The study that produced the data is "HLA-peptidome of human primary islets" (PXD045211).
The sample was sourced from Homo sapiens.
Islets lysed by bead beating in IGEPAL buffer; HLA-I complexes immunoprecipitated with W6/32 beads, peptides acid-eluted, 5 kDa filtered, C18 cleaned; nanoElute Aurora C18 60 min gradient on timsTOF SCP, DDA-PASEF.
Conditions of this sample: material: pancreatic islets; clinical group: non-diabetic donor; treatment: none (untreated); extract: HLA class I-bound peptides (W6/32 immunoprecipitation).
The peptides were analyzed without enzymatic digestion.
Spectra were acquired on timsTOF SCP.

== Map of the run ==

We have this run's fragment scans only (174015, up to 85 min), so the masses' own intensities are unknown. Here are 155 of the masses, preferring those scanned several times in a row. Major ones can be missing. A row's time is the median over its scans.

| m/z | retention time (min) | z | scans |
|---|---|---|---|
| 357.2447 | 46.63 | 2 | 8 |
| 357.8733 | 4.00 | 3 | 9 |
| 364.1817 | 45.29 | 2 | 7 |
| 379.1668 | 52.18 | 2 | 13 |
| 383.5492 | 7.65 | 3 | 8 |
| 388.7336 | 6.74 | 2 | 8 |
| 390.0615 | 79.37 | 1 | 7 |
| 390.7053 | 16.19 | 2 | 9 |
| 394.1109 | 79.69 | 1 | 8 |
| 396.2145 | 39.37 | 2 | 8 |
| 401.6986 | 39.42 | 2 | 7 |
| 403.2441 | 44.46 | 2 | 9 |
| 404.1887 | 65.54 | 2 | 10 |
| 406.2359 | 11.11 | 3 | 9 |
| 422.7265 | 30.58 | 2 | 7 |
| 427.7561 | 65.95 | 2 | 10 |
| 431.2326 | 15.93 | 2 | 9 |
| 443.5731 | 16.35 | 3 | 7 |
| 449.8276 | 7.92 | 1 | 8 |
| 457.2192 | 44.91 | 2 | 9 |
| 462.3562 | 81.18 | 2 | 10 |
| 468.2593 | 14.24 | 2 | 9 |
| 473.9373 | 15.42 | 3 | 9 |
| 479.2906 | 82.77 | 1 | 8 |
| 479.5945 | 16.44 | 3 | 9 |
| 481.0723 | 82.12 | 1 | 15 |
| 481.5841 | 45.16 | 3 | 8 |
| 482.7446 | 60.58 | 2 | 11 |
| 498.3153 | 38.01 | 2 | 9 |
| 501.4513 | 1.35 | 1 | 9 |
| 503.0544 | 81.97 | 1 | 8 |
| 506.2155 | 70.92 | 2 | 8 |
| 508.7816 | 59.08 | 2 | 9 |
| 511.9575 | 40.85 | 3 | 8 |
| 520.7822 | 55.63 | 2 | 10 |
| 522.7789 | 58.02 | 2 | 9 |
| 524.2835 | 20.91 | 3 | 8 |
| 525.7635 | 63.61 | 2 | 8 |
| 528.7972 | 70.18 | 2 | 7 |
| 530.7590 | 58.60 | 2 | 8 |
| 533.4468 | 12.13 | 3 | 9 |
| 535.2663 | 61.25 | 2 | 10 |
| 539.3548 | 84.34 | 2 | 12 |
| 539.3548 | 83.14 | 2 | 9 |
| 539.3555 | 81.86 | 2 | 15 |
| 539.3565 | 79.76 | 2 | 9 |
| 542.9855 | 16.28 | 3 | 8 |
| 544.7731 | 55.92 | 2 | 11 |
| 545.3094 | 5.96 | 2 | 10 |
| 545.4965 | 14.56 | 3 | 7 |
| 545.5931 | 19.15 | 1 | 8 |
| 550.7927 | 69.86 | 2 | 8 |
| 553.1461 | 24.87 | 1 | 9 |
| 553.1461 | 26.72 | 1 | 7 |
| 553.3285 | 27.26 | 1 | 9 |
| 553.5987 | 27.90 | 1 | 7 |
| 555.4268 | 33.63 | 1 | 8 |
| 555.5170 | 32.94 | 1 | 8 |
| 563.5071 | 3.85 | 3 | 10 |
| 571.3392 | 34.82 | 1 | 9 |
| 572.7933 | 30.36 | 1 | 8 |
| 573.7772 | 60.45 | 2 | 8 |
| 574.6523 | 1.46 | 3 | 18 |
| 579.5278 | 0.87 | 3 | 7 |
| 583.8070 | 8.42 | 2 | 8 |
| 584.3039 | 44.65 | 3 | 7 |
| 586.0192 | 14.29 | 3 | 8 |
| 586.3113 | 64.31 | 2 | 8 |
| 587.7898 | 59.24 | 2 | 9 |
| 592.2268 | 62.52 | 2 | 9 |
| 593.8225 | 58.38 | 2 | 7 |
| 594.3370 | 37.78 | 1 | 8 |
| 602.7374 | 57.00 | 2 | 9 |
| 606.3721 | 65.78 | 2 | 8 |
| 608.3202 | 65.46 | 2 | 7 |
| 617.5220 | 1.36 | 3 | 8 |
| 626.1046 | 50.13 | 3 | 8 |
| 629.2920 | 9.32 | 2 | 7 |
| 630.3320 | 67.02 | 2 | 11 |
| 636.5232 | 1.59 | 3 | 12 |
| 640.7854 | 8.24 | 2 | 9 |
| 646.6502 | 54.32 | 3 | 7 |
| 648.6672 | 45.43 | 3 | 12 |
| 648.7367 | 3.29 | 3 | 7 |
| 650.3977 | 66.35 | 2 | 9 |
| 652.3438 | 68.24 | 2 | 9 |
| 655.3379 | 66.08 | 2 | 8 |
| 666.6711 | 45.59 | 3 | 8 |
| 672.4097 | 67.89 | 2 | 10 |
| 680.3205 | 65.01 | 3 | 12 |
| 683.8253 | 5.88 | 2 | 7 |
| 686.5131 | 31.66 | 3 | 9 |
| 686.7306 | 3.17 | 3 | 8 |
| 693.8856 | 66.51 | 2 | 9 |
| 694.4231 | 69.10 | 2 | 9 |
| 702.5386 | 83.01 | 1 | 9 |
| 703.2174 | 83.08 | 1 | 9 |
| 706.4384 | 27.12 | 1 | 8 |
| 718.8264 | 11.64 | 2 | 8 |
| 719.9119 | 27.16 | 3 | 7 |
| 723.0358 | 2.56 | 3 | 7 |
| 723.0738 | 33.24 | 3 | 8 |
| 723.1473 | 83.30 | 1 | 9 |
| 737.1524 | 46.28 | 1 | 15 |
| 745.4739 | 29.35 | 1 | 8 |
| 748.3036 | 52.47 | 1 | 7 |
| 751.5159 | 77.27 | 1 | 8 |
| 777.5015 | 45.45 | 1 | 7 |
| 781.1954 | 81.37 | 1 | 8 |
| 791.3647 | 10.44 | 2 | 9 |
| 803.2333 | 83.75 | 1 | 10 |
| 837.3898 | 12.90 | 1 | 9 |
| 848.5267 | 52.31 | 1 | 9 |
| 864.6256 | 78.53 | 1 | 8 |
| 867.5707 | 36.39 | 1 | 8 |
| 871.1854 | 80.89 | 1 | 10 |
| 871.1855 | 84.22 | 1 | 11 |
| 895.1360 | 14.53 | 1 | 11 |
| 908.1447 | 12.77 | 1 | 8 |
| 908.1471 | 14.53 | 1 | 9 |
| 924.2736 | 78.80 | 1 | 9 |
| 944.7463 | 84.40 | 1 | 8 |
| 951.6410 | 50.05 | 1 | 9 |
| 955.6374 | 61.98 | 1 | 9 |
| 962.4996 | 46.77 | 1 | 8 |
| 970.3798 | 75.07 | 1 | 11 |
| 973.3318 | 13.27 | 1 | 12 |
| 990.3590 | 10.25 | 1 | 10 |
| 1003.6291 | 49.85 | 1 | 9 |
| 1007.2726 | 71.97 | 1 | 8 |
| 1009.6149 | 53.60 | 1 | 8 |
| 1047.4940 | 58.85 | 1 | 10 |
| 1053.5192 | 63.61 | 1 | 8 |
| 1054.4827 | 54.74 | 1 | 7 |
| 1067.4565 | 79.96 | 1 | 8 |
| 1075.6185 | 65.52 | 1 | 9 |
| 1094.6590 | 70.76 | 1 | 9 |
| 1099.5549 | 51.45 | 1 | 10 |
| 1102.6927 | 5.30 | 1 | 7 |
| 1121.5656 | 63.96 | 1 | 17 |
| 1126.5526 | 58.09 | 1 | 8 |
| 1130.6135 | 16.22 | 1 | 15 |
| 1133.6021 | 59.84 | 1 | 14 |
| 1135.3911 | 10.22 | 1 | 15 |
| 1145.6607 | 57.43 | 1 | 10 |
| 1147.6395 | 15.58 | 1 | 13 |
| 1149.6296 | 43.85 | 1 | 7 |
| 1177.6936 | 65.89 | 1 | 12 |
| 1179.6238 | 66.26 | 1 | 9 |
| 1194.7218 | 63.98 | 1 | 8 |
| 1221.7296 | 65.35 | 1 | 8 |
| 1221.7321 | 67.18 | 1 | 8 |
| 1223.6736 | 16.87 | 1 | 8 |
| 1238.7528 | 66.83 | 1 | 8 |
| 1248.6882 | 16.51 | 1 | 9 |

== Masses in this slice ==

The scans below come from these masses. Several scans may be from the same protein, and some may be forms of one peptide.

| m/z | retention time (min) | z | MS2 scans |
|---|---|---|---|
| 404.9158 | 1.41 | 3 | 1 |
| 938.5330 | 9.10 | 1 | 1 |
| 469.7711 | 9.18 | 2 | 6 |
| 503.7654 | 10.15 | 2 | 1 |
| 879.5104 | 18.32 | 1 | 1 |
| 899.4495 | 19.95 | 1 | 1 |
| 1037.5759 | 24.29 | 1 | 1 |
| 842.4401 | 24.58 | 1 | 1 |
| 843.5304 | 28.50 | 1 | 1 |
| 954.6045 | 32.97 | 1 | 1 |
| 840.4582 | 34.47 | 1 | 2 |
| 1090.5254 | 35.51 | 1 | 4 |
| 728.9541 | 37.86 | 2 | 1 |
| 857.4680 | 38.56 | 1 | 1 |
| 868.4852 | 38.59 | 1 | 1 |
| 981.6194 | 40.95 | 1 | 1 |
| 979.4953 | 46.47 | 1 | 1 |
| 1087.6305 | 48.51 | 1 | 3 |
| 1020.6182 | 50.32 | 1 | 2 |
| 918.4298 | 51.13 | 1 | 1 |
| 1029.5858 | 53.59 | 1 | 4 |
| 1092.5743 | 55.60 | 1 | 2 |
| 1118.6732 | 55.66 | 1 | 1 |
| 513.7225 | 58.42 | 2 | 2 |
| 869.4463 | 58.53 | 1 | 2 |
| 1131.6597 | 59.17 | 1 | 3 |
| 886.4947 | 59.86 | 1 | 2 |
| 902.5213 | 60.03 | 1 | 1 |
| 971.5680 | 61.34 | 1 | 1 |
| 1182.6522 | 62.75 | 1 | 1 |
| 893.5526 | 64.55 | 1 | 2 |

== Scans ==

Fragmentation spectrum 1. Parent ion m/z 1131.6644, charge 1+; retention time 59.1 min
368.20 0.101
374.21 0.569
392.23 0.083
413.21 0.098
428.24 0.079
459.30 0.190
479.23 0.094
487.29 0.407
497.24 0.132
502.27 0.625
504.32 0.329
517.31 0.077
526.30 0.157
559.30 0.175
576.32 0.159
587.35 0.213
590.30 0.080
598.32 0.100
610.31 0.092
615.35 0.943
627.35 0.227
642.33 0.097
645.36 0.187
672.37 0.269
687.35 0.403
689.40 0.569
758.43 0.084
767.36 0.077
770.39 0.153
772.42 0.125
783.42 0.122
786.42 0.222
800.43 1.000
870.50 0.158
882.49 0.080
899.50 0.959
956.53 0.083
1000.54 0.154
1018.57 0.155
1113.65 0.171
Best hit: LPYLQGQVTL (confidence 99%)
Protein: Tapasin (TAPBP, O15533)
Annotation: [(374.21, "b3"), (413.21, "internal QGQV"), (459.30, "a4"), (487.29, "b4"), (502.27, "internal PYLQ"), (517.31, "y5"), (587.35, "a5"), (598.32, "b5-NH3"), (615.35, "b5"), (627.35, "y6-H2O"), (645.36, "y6"), (672.37, "b6"), (687.35, "internal PYLQGQ"), (758.43, "y7"), (783.42, "b7-NH3"), (800.43, "b7"), (882.49, "b8-NH3"), (899.50, "b8"), (1000.54, "b9"), (1018.57, "y9"), (1113.65, "precursor-H2O")]

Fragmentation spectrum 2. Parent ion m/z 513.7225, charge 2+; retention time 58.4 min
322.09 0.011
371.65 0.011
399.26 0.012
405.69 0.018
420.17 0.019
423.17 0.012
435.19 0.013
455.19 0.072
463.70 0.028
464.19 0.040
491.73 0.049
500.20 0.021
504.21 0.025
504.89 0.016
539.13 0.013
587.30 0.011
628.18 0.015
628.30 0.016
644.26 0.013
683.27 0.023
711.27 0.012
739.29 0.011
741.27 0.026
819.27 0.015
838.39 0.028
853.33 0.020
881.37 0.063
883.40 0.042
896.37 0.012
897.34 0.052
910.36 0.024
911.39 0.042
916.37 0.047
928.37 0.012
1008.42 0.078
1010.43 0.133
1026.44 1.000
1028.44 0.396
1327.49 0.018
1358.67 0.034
Best hit: not identified

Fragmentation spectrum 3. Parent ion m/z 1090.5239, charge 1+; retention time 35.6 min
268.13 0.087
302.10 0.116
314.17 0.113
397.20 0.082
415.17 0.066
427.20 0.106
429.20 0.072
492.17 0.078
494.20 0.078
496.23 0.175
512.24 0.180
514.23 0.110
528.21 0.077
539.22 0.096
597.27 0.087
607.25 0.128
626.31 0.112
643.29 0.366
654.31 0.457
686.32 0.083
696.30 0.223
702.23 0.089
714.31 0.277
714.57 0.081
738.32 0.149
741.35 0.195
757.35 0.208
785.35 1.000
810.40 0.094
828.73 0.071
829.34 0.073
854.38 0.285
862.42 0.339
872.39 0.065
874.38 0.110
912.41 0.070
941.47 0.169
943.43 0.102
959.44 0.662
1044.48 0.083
Best hit: MPPTSEAASSL (confidence 99%)
Protein: Tapasin (TAPBP, O15533)
Annotation: [(427.20, "b4"), (496.23, "b5-H2O"), (512.24, "internal PPTSE"), (514.23, "b5"), (643.29, "b6"), (686.32, "a7"), (696.30, "b7-H2O"), (714.31, "b7"), (757.35, "a8"), (785.35, "b8"), (854.38, "b9-H2O"), (862.42, "y9"), (872.39, "b9"), (941.47, "y10-H2O")]

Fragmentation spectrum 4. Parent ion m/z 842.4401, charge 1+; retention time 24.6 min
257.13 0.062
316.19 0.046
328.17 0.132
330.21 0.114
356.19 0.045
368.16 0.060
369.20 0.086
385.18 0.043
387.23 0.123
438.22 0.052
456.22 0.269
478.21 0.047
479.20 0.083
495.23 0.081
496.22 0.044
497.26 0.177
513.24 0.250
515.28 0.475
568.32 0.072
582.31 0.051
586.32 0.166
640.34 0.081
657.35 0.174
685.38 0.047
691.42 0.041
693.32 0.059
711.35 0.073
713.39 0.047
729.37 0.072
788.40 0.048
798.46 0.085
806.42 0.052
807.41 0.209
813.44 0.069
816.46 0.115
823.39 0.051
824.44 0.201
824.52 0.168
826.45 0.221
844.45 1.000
Best hit: GQAAQGPTI (confidence 99%)
Protein: Epithelial discoidin domain-containing receptor 1 (DDR1, Q08345)
Annotation: [(257.13, "b3"), (328.17, "b4"), (330.21, "y3"), (369.20, "y4-H2O"), (387.23, "y4"), (438.22, "b5-H2O"), (456.22, "b5"), (495.23, "b6-H2O"), (496.22, "b6-NH3"), (497.26, "y5-H2O"), (513.24, "b6"), (515.28, "y5"), (568.32, "y6-H2O"), (586.32, "y6"), (640.34, "y7-NH3"), (657.35, "y7"), (693.32, "b8-H2O"), (711.35, "b8"), (824.44, "precursor-H2O")]

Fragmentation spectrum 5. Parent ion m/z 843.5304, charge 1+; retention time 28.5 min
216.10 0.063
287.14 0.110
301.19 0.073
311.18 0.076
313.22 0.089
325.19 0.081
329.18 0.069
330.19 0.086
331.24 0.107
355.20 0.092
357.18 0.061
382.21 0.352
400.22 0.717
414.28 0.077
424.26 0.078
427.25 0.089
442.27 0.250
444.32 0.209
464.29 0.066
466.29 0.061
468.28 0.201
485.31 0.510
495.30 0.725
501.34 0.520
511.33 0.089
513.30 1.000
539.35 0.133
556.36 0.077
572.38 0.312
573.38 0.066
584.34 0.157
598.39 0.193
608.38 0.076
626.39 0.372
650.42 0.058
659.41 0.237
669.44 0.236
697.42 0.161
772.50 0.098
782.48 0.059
Best hit: AISAGLIAK (confidence 70%) or SALAGLIAK (confidence 25%)
The fragments do not clearly separate these candidates.
Protein: Transcription elongation factor A protein 3 (TCEA3, O75764), if the peptide is right
Annotation (first sequence): [(216.10, "internal SAG"), (313.22, "y3-H2O"), (325.19, "b4-H2O"), (329.18, "internal ISAG"), (331.24, "y3"), (382.21, "b5-H2O"), (400.22, "b5"), (444.32, "y4"), (485.31, "a6"), (495.30, "b6-H2O"), (501.34, "y5"), (513.30, "b6"), (572.38, "y6"), (573.38, "y6+i"), (598.39, "a7"), (608.38, "b7-H2O"), (626.39, "b7"), (659.41, "y7"), (669.44, "a8"), (697.42, "b8"), (772.50, "y8")]

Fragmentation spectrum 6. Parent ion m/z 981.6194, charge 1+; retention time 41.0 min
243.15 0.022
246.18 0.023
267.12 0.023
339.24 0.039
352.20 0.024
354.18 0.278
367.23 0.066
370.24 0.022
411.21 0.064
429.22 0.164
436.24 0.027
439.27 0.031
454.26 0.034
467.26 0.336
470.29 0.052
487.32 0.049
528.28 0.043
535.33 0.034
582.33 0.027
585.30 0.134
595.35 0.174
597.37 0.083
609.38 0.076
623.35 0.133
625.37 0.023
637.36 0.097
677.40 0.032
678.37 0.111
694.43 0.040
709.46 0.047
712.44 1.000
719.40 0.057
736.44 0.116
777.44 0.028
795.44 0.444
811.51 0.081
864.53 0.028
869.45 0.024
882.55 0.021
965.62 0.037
Best hit: GLVPQQIKV (confidence 99%)
Protein: Vigilin (HDLBP, Q00341)
Annotation: [(246.18, "y2"), (339.24, "a4"), (354.18, "internal PQQ"), (367.23, "b4"), (370.24, "internal QIK"), (467.26, "internal PQQI"), (487.32, "y4"), (595.35, "a6"), (623.35, "b6"), (712.44, "y6"), (719.40, "b7-NH3"), (736.44, "b7"), (811.51, "y7"), (864.53, "b8")]

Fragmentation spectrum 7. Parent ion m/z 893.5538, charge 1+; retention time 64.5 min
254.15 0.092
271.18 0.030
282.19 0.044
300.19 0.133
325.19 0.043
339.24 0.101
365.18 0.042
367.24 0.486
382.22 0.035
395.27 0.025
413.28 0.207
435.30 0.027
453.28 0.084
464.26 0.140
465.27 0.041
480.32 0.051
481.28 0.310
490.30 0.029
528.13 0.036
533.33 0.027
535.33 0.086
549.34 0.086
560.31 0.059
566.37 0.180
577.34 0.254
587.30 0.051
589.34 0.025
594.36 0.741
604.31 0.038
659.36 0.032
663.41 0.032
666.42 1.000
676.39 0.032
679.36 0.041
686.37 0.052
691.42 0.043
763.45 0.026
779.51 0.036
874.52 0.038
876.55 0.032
Best hit: NLPGVLPAL (confidence 99%)
Protein: Tetratricopeptide repeat protein 12 (TTC12, Q9H892)
Annotation: [(254.15, "internal PGV"), (282.19, "y3-H2O"), (300.19, "y3"), (325.19, "b3"), (365.18, "b4-NH3"), (367.24, "internal LPGV"), (382.22, "b4"), (395.27, "y4-H2O"), (413.28, "y4"), (453.28, "a5"), (464.26, "b5-NH3"), (465.27, "b5-NH3+i"), (481.28, "b5"), (535.33, "internal PGVLPA"), (566.37, "a6"), (577.34, "b6-NH3"), (594.36, "b6"), (663.41, "a7"), (666.42, "y7"), (691.42, "b7"), (779.51, "y8")]

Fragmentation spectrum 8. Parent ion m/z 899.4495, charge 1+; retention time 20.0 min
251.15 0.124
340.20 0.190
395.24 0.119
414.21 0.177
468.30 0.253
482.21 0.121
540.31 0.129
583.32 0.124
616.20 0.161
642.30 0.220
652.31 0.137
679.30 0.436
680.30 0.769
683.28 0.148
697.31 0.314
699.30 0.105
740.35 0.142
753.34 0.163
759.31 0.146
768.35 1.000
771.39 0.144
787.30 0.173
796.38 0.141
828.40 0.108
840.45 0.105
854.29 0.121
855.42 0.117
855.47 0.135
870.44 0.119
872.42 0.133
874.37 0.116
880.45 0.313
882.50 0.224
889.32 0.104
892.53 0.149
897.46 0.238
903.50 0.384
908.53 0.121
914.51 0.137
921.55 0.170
Best hit: ANMDKHAL (confidence 98%)
Protein: Cytosolic purine 5'-nucleotidase (NT5C2, P49902)
Annotation: [(340.20, "y3"), (468.30, "y4"), (583.32, "y5"), (679.30, "b6-H2O"), (680.30, "b6-NH3"), (697.31, "b6"), (740.35, "a7"), (768.35, "b7"), (828.40, "y7")]

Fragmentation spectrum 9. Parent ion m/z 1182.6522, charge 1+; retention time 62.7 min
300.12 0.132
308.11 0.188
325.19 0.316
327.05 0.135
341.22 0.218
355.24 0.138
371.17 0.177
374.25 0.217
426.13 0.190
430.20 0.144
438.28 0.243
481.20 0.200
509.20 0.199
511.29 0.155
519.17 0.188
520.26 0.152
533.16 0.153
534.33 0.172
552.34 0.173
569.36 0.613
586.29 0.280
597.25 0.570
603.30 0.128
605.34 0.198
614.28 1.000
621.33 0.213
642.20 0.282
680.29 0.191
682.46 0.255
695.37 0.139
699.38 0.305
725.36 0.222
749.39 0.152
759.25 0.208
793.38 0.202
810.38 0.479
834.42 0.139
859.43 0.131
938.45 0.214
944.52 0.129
Best hit: SPDSNLPVQLL (confidence 99%)
Protein: E3 ubiquitin-protein ligase TM129 (TMEM129, A0AVI4)
Annotation: [(300.12, "b3"), (325.19, "internal NLP"), (341.22, "internal VQL"), (355.24, "y3-H2O"), (430.20, "internal DSNL"), (552.34, "y5-NH3"), (569.36, "y5"), (586.29, "a6"), (597.25, "b6-NH3"), (614.28, "b6"), (682.46, "y6"), (793.38, "b8-NH3"), (810.38, "b8"), (938.45, "b9")]

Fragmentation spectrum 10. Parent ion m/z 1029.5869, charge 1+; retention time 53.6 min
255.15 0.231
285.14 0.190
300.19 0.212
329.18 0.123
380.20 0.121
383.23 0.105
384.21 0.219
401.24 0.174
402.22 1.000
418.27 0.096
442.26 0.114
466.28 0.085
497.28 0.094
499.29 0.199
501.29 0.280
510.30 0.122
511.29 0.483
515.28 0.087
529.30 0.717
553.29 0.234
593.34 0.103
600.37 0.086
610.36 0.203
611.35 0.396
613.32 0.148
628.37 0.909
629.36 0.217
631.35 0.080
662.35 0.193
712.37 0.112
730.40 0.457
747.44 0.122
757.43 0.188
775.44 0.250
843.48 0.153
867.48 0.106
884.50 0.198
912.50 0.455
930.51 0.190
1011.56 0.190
Best hit: SVITQVFHV (confidence 99%)
Protein: Vigilin (HDLBP, Q00341)
Annotation: [(255.15, "y2"), (285.14, "internal FH"), (300.19, "b3"), (329.18, "internal TQV"), (383.23, "b4-H2O"), (384.21, "y3-H2O"), (401.24, "b4"), (402.22, "y3"), (442.26, "internal VITQ"), (501.29, "y4"), (511.29, "b5-H2O"), (529.30, "b5"), (600.37, "a6"), (610.36, "b6-H2O"), (611.35, "b6-NH3"), (628.37, "b6"), (629.36, "b6+i"), (712.37, "y6-H2O"), (730.40, "y6"), (747.44, "a7"), (757.43, "b7-H2O"), (775.44, "b7"), (843.48, "y7"), (884.50, "a8"), (912.50, "b8"), (1011.56, "precursor-H2O")]

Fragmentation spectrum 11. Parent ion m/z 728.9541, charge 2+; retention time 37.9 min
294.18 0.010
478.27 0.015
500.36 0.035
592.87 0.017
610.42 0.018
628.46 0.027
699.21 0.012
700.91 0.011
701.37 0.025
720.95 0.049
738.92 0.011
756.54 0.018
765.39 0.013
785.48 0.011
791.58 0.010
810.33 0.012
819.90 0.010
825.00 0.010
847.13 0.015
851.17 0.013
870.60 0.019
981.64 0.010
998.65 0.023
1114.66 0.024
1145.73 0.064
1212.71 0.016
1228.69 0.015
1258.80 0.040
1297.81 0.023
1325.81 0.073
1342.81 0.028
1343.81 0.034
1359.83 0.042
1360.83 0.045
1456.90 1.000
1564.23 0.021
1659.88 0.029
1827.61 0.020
Best hit: PTIFQNKKRVLL (confidence 99%)
Protein: Small ribosomal subunit protein uS17 (RPS11, P62280)
Annotation: [(294.18, "b3-H2O"), (500.36, "y4"), (628.46, "y5"), (701.37, "b6"), (756.54, "y6"), (870.60, "y7"), (981.64, "y8-NH3"), (998.65, "y8"), (1145.73, "y9"), (1212.71, "b10"), (1258.80, "y10"), (1297.81, "a11"), (1325.81, "b11"), (1342.81, "y11-NH3"), (1343.81, "y11-NH3+i"), (1359.83, "y11"), (1360.83, "y11+i"), (1456.90, "precursor")]

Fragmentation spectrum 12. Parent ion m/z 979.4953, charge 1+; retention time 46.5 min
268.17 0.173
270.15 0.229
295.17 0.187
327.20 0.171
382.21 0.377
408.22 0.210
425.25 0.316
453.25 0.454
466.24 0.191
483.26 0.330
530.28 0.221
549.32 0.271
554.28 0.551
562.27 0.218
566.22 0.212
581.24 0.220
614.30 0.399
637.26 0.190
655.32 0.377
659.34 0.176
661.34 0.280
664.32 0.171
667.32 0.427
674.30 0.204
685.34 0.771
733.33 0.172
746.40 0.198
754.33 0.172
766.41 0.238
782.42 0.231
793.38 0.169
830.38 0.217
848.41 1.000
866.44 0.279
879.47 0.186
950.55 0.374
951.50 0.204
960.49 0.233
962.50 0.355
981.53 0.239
Best hit: APVGQTMYL (confidence 95%)
Protein: Epithelial discoidin domain-containing receptor 1 (DDR1, Q08345)
Annotation: [(268.17, "b3"), (295.17, "y2"), (382.21, "internal PVGQ"), (425.25, "a5"), (453.25, "b5"), (483.26, "internal PVGQT"), (614.30, "internal PVGQTM"), (655.32, "y5"), (667.32, "b7-H2O"), (685.34, "b7"), (830.38, "b8-H2O"), (848.41, "b8")]

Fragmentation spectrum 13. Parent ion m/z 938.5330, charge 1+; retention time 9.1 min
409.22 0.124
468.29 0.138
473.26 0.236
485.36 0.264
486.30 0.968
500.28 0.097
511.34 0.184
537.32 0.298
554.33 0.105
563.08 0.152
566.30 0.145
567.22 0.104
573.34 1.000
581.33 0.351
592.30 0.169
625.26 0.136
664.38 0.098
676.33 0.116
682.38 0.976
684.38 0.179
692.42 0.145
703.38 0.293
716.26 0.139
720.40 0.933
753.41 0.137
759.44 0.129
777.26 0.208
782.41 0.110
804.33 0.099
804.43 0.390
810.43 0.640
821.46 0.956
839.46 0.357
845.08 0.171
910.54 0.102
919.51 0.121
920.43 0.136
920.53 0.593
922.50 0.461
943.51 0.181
Best hit: KQTKSFTV (confidence 99%)
Protein: Vigilin (HDLBP, Q00341)
Annotation: [(468.29, "b4-H2O"), (486.30, "b4"), (573.34, "b5"), (581.33, "y5"), (664.38, "y6-H2O"), (682.38, "y6"), (703.38, "b6-NH3"), (720.40, "b6"), (804.43, "b7-NH3"), (810.43, "y7"), (821.46, "b7"), (920.53, "precursor-H2O")]

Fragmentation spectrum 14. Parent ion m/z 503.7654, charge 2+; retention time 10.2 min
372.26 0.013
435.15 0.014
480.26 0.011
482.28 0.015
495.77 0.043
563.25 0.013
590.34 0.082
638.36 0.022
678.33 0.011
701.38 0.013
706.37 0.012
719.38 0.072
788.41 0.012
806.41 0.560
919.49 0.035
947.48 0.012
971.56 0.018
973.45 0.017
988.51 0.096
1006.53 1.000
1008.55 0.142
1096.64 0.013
Best hit: SISESMKPK (confidence 98%)
Protein: Succinate dehydrogenase assembly factor 3, mitochondrial (SDHAF3, Q9NRP4)
Annotation: [(372.26, "y3"), (435.15, "internal SESM"), (590.34, "y5"), (719.38, "y6"), (806.41, "y7"), (919.49, "y8"), (1006.53, "precursor")]

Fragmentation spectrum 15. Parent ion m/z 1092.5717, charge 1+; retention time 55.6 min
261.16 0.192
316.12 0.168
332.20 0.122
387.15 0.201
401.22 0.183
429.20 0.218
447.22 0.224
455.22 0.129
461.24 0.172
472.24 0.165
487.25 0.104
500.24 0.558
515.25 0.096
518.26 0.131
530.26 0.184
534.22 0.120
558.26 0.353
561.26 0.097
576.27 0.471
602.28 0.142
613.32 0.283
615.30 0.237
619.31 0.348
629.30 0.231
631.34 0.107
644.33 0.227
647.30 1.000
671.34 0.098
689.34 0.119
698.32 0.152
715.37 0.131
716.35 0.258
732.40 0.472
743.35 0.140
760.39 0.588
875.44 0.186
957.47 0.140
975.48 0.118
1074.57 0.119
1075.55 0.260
Best hit: FLAEDALNTV (confidence 99%)
Protein: Epithelial discoidin domain-containing receptor 1 (DDR1, Q08345)
Annotation: [(261.16, "b2"), (332.20, "b3"), (387.15, "internal AEDA"), (429.20, "internal LAED"), (461.24, "b4"), (558.26, "b5-H2O"), (576.27, "b5"), (615.30, "y6-NH3"), (619.31, "a6"), (629.30, "b6-H2O"), (647.30, "b6"), (732.40, "a7"), (743.35, "y7-H2O"), (760.39, "b7"), (957.47, "b9-H2O"), (975.48, "b9"), (1075.55, "precursor-NH3")]

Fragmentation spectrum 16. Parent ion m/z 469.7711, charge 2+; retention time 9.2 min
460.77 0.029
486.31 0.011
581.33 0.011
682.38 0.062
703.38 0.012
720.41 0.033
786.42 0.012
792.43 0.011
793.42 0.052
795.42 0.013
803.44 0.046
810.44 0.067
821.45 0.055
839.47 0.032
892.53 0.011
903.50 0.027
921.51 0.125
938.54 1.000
Same neutral mass as scan 13, in a different charge state and at about the same time. The peaks in common include scan 13's b4, b6, b7, y5, y6 and y7.
Best hit: KQTKSFTV (confidence 99%)
Protein: Vigilin (HDLBP, Q00341)
Annotation: [(460.77, "precursor-H2O²⁺"), (486.31, "b4"), (581.33, "y5"), (682.38, "y6"), (703.38, "b6-NH3"), (720.41, "b6"), (792.43, "y7-H2O"), (793.42, "y7-NH3"), (803.44, "b7-H2O"), (810.44, "y7"), (821.45, "b7"), (938.54, "precursor")]

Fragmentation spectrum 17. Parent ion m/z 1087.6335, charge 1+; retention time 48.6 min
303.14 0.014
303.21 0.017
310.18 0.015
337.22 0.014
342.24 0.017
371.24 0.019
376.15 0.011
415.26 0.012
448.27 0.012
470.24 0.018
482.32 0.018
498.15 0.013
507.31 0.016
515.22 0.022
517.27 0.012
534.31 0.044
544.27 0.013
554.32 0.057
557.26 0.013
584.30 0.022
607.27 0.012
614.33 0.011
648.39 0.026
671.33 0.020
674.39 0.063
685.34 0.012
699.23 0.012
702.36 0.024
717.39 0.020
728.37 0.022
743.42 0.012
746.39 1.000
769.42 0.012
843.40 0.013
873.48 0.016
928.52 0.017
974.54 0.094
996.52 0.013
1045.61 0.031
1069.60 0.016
Best hit: TIRYPDPLI (confidence 98%)
Protein: Small ribosomal subunit protein eS4, X isoform (RPS4X, P62701) (or a close relative)
Annotation: [(342.24, "y3"), (371.24, "b3"), (376.15, "internal YPD"), (517.27, "b4-NH3"), (534.31, "b4"), (554.32, "y5"), (614.33, "b5-NH3"), (717.39, "y6"), (728.37, "b6-H2O"), (746.39, "b6"), (873.48, "y7"), (1069.60, "precursor-H2O")]

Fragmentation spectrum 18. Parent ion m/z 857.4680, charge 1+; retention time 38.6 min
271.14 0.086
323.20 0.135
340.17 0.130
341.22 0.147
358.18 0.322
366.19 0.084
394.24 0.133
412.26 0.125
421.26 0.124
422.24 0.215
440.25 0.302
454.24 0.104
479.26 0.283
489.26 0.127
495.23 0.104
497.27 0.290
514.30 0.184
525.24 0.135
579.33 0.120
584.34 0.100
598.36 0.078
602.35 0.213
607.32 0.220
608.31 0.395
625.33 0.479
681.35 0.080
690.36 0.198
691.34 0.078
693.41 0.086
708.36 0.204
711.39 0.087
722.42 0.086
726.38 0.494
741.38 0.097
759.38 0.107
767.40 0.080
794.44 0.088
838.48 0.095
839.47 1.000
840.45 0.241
Best hit: GPTLAGQTL (confidence 99%)
Protein: Protein mono-ADP-ribosyltransferase PARP10 (PARP10, Q53GL7)
Annotation: [(412.26, "a5"), (422.24, "b5-H2O"), (440.25, "b5"), (479.26, "b6-H2O"), (489.26, "y5"), (497.27, "b6"), (584.34, "y6-H2O"), (602.35, "y6"), (607.32, "b7-H2O"), (625.33, "b7"), (708.36, "b8-H2O"), (726.38, "b8"), (839.47, "precursor-H2O"), (840.45, "precursor-NH3")]

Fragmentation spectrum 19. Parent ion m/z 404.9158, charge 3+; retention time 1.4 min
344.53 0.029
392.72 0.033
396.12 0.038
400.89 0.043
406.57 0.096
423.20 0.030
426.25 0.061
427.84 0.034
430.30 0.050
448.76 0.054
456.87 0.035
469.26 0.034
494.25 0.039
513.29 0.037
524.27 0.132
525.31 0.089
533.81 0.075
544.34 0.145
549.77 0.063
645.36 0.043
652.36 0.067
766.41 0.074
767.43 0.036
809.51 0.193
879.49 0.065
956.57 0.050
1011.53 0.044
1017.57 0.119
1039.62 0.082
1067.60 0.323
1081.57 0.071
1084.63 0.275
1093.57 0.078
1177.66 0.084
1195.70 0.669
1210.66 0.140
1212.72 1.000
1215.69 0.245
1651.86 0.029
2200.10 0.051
Best hit: KQFHKNIIGK (confidence 99%)
Protein: Vigilin (HDLBP, Q00341)
Annotation: [(430.30, "y4"), (448.76, "b7²⁺"), (524.27, "b4-NH3"), (525.31, "b9-NH3²⁺"), (533.81, "b9²⁺"), (544.34, "y5"), (652.36, "b5-NH3"), (766.41, "b6-NH3"), (767.43, "b6-NH3+i"), (809.51, "y7"), (879.49, "b7-NH3"), (956.57, "y8"), (1067.60, "y9-NH3"), (1084.63, "y9"), (1212.72, "precursor")]

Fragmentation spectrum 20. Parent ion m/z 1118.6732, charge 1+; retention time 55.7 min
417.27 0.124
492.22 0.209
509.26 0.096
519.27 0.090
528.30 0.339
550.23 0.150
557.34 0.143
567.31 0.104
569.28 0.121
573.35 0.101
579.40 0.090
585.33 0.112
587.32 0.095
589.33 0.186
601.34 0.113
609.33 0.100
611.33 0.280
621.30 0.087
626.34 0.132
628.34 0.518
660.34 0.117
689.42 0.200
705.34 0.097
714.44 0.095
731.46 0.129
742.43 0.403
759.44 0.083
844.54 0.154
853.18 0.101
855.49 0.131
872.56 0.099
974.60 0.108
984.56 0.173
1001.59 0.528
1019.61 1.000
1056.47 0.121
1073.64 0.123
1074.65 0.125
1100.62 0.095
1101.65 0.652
Best hit: RIFQTLLEV (confidence 90%)
Protein: DENN domain-containing protein 11 (DENND11, A4D1U4)
Annotation: [(417.27, "b3"), (528.30, "b4-NH3"), (628.34, "b5-H2O"), (731.46, "a6"), (742.43, "b6-NH3"), (759.44, "b6"), (844.54, "a7"), (855.49, "b7-NH3"), (872.56, "b7"), (984.56, "b8-NH3"), (1001.59, "b8"), (1100.62, "precursor-H2O"), (1101.65, "precursor-NH3")]

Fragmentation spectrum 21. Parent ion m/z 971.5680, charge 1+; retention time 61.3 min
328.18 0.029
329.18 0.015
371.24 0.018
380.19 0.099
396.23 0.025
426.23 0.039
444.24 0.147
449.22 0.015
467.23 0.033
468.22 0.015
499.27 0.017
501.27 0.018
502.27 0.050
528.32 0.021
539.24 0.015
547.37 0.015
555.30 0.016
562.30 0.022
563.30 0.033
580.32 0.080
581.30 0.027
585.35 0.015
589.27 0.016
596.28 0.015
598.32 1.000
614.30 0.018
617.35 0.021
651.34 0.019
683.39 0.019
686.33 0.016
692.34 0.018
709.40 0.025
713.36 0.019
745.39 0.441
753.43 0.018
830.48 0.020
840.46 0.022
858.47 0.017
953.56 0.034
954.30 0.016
Best hit: LIFPGPQSI (confidence 99%)
Protein: tRNA-uridine aminocarboxypropyltransferase 1 (DTWD1, Q8N5C7)
Annotation: [(329.18, "y3-H2O"), (380.19, "internal PGPQ"), (426.23, "y4-H2O"), (444.24, "y4"), (501.27, "y5"), (528.32, "b5"), (580.32, "y6-H2O"), (581.30, "y6-NH3"), (598.32, "y6"), (745.39, "y7"), (753.43, "b7"), (840.46, "b8"), (858.47, "y8"), (953.56, "precursor-H2O")]

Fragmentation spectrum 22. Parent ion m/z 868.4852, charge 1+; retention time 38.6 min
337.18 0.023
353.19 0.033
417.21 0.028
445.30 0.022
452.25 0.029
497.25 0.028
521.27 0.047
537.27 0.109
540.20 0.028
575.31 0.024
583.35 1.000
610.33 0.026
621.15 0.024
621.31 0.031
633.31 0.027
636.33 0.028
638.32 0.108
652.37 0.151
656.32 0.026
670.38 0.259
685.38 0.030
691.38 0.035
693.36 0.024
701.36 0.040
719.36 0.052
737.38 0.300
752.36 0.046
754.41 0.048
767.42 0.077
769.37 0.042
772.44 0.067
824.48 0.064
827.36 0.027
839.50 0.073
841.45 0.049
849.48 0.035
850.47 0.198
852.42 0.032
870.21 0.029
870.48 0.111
Best hit: TPSPPGTVL (confidence 99%)
Protein: Neurogenic locus notch homolog protein 2 (NOTCH2, Q04721)
Annotation: [(452.25, "internal PPGTV"), (537.27, "b6"), (583.35, "y6"), (610.33, "a7"), (638.32, "b7"), (652.37, "y7-H2O"), (670.38, "y7"), (737.38, "b8"), (767.42, "y8"), (850.47, "precursor-H2O")]

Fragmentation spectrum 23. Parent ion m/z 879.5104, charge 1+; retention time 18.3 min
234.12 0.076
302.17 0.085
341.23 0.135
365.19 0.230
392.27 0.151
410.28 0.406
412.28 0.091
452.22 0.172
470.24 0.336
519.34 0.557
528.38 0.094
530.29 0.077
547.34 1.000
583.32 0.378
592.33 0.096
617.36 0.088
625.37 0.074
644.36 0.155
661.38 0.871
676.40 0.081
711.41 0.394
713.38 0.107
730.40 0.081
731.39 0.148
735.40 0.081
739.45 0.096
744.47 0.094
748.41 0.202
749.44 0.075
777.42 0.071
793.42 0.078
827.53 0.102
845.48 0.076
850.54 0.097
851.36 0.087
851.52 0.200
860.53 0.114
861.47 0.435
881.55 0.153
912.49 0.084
Best hit: PAKLHNSL (confidence 99%)
Protein: Vigilin (HDLBP, Q00341)
Annotation: [(365.19, "internal LHN"), (392.27, "b4-H2O"), (410.28, "b4"), (452.22, "y4-H2O"), (519.34, "a5"), (547.34, "b5"), (583.32, "y5"), (644.36, "b6-NH3"), (661.38, "b6"), (730.40, "b7-H2O"), (731.39, "b7-NH3"), (748.41, "b7")]

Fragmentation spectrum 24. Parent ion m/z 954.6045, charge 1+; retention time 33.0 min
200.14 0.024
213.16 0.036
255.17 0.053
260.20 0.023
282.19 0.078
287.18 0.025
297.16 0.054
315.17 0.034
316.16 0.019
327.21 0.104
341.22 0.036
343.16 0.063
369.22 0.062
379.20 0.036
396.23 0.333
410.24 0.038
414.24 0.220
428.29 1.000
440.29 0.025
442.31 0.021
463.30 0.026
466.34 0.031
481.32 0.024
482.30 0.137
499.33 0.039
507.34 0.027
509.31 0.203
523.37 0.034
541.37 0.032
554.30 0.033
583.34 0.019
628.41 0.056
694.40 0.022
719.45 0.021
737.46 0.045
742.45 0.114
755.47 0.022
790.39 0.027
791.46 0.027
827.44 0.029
Best hit: VINSIPLAK (confidence 99%)
Protein: Centrosomal protein of 57 kDa (CEP57, Q86XR8)
Annotation: [(200.14, "y2-H2O"), (213.16, "b2"), (297.16, "internal INS-H2O"), (315.17, "internal INS"), (327.21, "b3"), (396.23, "b4-H2O"), (414.24, "b4"), (428.29, "y4"), (509.31, "b5-H2O"), (628.41, "y6"), (719.45, "b7-H2O"), (737.46, "b7"), (742.45, "y7")]

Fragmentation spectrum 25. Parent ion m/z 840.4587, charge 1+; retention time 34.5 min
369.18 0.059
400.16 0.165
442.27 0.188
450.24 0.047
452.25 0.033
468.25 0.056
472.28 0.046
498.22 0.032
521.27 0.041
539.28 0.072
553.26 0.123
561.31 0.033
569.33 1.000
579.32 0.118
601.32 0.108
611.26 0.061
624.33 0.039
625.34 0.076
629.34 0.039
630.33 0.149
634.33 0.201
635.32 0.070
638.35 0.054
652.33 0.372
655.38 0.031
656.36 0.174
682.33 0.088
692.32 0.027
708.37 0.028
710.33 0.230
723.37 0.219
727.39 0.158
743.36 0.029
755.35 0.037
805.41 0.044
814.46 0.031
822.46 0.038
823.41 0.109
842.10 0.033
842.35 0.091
Best hit: SPSPPSVAV (confidence 95%)
Protein: E3 ubiquitin-protein ligase COP1 (COP1, Q8NHY2)
Annotation: [(369.18, "internal SPPS"), (452.25, "internal PPSVA"), (472.28, "y5"), (553.26, "b6"), (569.33, "y6"), (624.33, "a7"), (634.33, "b7-H2O"), (635.32, "b7-H2O+i"), (638.35, "y7-H2O"), (652.33, "b7"), (656.36, "y7"), (723.37, "b8")]

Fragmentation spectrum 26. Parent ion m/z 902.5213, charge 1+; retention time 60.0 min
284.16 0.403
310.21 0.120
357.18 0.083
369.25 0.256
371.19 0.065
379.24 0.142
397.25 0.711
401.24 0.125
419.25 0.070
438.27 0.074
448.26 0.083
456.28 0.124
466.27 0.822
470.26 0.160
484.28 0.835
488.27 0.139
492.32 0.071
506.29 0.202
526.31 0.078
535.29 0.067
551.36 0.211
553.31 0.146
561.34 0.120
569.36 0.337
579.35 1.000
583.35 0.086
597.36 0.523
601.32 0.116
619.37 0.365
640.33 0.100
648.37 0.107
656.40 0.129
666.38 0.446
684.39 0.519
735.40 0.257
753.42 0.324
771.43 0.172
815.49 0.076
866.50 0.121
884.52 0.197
Best hit: SPVLSLSSL (confidence 99%)
Protein: Tapasin (TAPBP, O15533)
Annotation: [(284.16, "b3"), (310.21, "internal PVL"), (369.25, "a4"), (379.24, "b4-H2O"), (397.25, "b4"), (401.24, "y4-H2O"), (419.25, "y4"), (456.28, "a5"), (466.27, "b5-H2O"), (484.28, "b5"), (506.29, "y5"), (569.36, "a6"), (579.35, "b6-H2O"), (597.36, "b6"), (619.37, "y6"), (656.40, "a7"), (666.38, "b7-H2O"), (684.39, "b7"), (753.42, "b8-H2O"), (771.43, "b8"), (815.49, "y8"), (884.52, "precursor-H2O")]

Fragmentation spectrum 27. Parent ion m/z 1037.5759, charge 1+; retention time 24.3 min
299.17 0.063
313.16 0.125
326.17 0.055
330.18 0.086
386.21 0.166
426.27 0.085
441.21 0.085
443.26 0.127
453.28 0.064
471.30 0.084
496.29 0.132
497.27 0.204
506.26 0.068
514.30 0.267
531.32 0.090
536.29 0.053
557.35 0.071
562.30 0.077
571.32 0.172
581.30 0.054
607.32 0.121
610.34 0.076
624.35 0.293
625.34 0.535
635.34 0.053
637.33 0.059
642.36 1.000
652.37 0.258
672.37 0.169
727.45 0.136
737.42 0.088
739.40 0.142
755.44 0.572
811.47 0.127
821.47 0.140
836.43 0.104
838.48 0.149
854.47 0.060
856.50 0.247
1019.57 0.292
Best hit: AINSKQLTY (confidence 99%)
Protein: Protein tyrosine phosphatase type IVA 3 (PTP4A3, O75365)
Annotation: [(299.17, "b3"), (330.18, "internal NSK"), (386.21, "b4"), (443.26, "internal INSK"), (471.30, "internal KQLT"), (496.29, "b5-H2O"), (497.27, "b5-NH3"), (506.26, "y4-H2O"), (514.30, "b5"), (624.35, "b6-H2O"), (625.34, "b6-NH3"), (635.34, "y5-NH3"), (642.36, "b6"), (652.37, "y5"), (727.45, "a7"), (737.42, "b7-H2O"), (739.40, "y6"), (755.44, "b7"), (836.43, "y7-NH3"), (838.48, "b8-H2O"), (856.50, "b8"), (1019.57, "precursor-H2O")]

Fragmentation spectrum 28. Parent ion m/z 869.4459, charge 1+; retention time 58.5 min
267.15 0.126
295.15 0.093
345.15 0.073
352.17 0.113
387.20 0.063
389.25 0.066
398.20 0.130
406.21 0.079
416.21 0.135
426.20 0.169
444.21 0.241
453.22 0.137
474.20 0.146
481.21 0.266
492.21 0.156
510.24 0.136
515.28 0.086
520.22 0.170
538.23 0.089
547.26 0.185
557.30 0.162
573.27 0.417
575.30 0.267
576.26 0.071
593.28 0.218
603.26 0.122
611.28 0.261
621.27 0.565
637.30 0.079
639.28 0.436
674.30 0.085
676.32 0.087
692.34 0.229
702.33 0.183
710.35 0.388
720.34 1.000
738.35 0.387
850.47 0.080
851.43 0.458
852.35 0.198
Best hit: FFGEGTVL (confidence 99%)
Protein: Cytosolic purine 5'-nucleotidase (NT5C2, P49902)
Annotation: [(267.15, "a2"), (295.15, "b2"), (352.17, "b3"), (389.25, "y4"), (453.22, "a4"), (481.21, "b4"), (510.24, "a5"), (520.22, "b5-H2O"), (538.23, "b5"), (557.30, "y6-H2O"), (575.30, "y6"), (611.28, "a6"), (621.27, "b6-H2O"), (639.28, "b6"), (710.35, "a7"), (720.34, "b7-H2O"), (738.35, "b7"), (851.43, "precursor-H2O")]

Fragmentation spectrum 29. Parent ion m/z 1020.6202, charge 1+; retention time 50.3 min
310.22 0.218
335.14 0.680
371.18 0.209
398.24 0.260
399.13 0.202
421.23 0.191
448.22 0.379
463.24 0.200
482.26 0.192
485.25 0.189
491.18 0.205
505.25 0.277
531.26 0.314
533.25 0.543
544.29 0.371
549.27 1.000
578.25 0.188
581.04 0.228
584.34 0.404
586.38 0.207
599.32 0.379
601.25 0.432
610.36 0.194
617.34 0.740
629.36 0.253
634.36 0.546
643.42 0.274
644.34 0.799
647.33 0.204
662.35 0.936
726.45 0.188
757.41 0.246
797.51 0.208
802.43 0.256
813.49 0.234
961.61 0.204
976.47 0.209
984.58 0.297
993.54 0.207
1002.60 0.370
Best hit: TLYGNLLKV (confidence 99%)
Protein: Cytosolic purine 5'-nucleotidase (NT5C2, P49902)
Annotation: [(335.14, "internal YGN"), (398.24, "internal GNLL"), (448.22, "internal LYGN"), (531.26, "b5-H2O"), (549.27, "b5"), (586.38, "y5"), (634.36, "a6"), (643.42, "y6"), (644.34, "b6-H2O"), (662.35, "b6"), (757.41, "b7-H2O"), (1002.60, "precursor-H2O")]

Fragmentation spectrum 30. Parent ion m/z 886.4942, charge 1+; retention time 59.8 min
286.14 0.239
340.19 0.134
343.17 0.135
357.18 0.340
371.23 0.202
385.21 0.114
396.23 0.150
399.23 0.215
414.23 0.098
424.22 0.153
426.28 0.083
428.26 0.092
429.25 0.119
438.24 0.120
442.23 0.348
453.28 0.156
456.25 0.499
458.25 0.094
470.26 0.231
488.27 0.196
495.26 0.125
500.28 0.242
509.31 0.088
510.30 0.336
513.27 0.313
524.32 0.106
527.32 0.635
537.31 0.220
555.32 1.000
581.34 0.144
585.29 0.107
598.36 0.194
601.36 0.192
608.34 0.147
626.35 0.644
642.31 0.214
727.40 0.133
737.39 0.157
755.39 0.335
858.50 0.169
Best hit: GLDIGVAEI (confidence 95%)
Protein: Zinc finger protein 318 (ZNF318, Q5VUA4)
Annotation: [(286.14, "b3"), (357.18, "internal GVAE"), (371.23, "a4"), (385.21, "internal DIGV"), (399.23, "b4"), (428.26, "a5"), (438.24, "b5-H2O"), (456.25, "b5"), (470.26, "y5-H2O"), (488.27, "y5"), (527.32, "a6"), (537.31, "b6-H2O"), (555.32, "b6"), (598.36, "a7"), (601.36, "y6"), (608.34, "b7-H2O"), (626.35, "b7"), (727.40, "a8"), (737.39, "b8-H2O"), (755.39, "b8")]

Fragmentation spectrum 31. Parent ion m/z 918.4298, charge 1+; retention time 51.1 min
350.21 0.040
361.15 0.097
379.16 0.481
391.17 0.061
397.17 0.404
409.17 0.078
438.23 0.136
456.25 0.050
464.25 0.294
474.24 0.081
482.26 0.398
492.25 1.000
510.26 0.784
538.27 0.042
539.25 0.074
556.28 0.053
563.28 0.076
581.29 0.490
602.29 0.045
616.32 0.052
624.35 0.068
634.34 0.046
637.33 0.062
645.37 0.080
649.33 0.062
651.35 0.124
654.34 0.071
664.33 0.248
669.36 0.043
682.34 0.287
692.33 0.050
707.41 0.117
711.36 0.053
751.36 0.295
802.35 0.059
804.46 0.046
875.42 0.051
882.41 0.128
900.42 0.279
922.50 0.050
Best hit: (pyro)-QPSTIATSM (confidence 99%)
Protein: Eukaryotic translation initiation factor 6 (EIF6, P56537)
Annotation: [(379.16, "b4-H2O"), (391.17, "y4-H2O"), (397.17, "b4"), (409.17, "y4"), (482.26, "a5"), (492.25, "b5-H2O"), (510.26, "b5"), (563.28, "b6-H2O"), (581.29, "b6"), (654.34, "a7"), (664.33, "b7-H2O"), (682.34, "b7"), (692.33, "y7-H2O"), (751.36, "b8-H2O"), (900.42, "precursor-H2O")]

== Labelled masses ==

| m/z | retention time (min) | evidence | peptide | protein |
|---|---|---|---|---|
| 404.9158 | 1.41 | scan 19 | KQFHKNIIGK | HDLBP |
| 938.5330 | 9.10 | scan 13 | KQTKSFTV | HDLBP |
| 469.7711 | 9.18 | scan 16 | KQTKSFTV | HDLBP |
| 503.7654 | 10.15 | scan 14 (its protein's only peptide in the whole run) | SISESMKPK | SDHAF3 (rests on one peptide) |
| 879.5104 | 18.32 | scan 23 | PAKLHNSL | HDLBP |
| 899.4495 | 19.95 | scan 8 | ANMDKHAL | NT5C2 |
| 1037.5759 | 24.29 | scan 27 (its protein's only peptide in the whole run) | AINSKQLTY | PTP4A3 (rests on one peptide) |
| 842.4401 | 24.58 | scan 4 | GQAAQGPTI | DDR1 |
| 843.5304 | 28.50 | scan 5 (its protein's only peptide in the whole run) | AISAGLIAK (uncertain) | TCEA3, if the peptide is right (rests on one peptide) |
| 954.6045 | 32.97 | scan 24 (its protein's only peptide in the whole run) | VINSIPLAK | CEP57 (rests on one peptide) |
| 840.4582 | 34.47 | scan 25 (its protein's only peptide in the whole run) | SPSPPSVAV | COP1 (rests on one peptide) |
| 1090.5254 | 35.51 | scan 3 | MPPTSEAASSL | TAPBP |
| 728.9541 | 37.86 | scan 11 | PTIFQNKKRVLL | RPS11 |
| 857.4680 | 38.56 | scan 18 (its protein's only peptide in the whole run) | GPTLAGQTL | PARP10 (rests on one peptide) |
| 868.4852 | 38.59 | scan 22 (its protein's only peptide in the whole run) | TPSPPGTVL | NOTCH2 (rests on one peptide) |
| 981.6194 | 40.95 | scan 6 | GLVPQQIKV | HDLBP |
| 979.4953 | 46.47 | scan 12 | APVGQTMYL | DDR1 |
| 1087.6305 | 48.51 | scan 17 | TIRYPDPLI | RPS4X (or a close relative) |
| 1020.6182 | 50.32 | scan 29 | TLYGNLLKV | NT5C2 |
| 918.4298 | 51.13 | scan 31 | (pyro)-QPSTIATSM | EIF6 |
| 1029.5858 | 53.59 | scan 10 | SVITQVFHV | HDLBP |
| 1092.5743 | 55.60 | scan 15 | FLAEDALNTV | DDR1 |
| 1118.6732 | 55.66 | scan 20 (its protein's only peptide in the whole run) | RIFQTLLEV | DENND11 (rests on one peptide) |
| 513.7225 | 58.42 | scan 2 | not assigned | - |
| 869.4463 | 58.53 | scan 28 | FFGEGTVL | NT5C2 |
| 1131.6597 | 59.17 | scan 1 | LPYLQGQVTL | TAPBP |
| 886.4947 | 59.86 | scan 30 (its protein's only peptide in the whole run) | GLDIGVAEI | ZNF318 (rests on one peptide) |
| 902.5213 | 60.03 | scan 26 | SPVLSLSSL | TAPBP |
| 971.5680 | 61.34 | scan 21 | LIFPGPQSI | DTWD1 |
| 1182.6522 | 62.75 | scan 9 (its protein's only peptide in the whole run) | SPDSNLPVQLL | TMEM129 (rests on one peptide) |
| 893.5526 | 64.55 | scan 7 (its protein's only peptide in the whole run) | NLPGVLPAL | TTC12 (rests on one peptide) |

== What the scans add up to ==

- Scans 1, 3 and 26: 3 peptides of Tapasin (TAPBP, O15533). These scans cover residues 130-138, 185-195 and 275-284 of its 448 residues.
- Scans 4, 12 and 15: 3 peptides of Epithelial discoidin domain-containing receptor 1 (DDR1, Q08345). These scans cover residues 196-204, 730-738 and 904-913 of its 913 residues.
- Scans 6, 10, 13, 16, 19 and 23: 5 peptides of Vigilin (HDLBP, Q00341). These scans cover residues 18-26, 74-82, 590-599, 661-668 and 723-730 of its 1268 residues.
- Scans 8, 28 and 29: 3 peptides of Cytosolic purine 5'-nucleotidase (NT5C2, P49902). These scans cover residues 17-24, 104-112 and 295-302 of its 561 residues.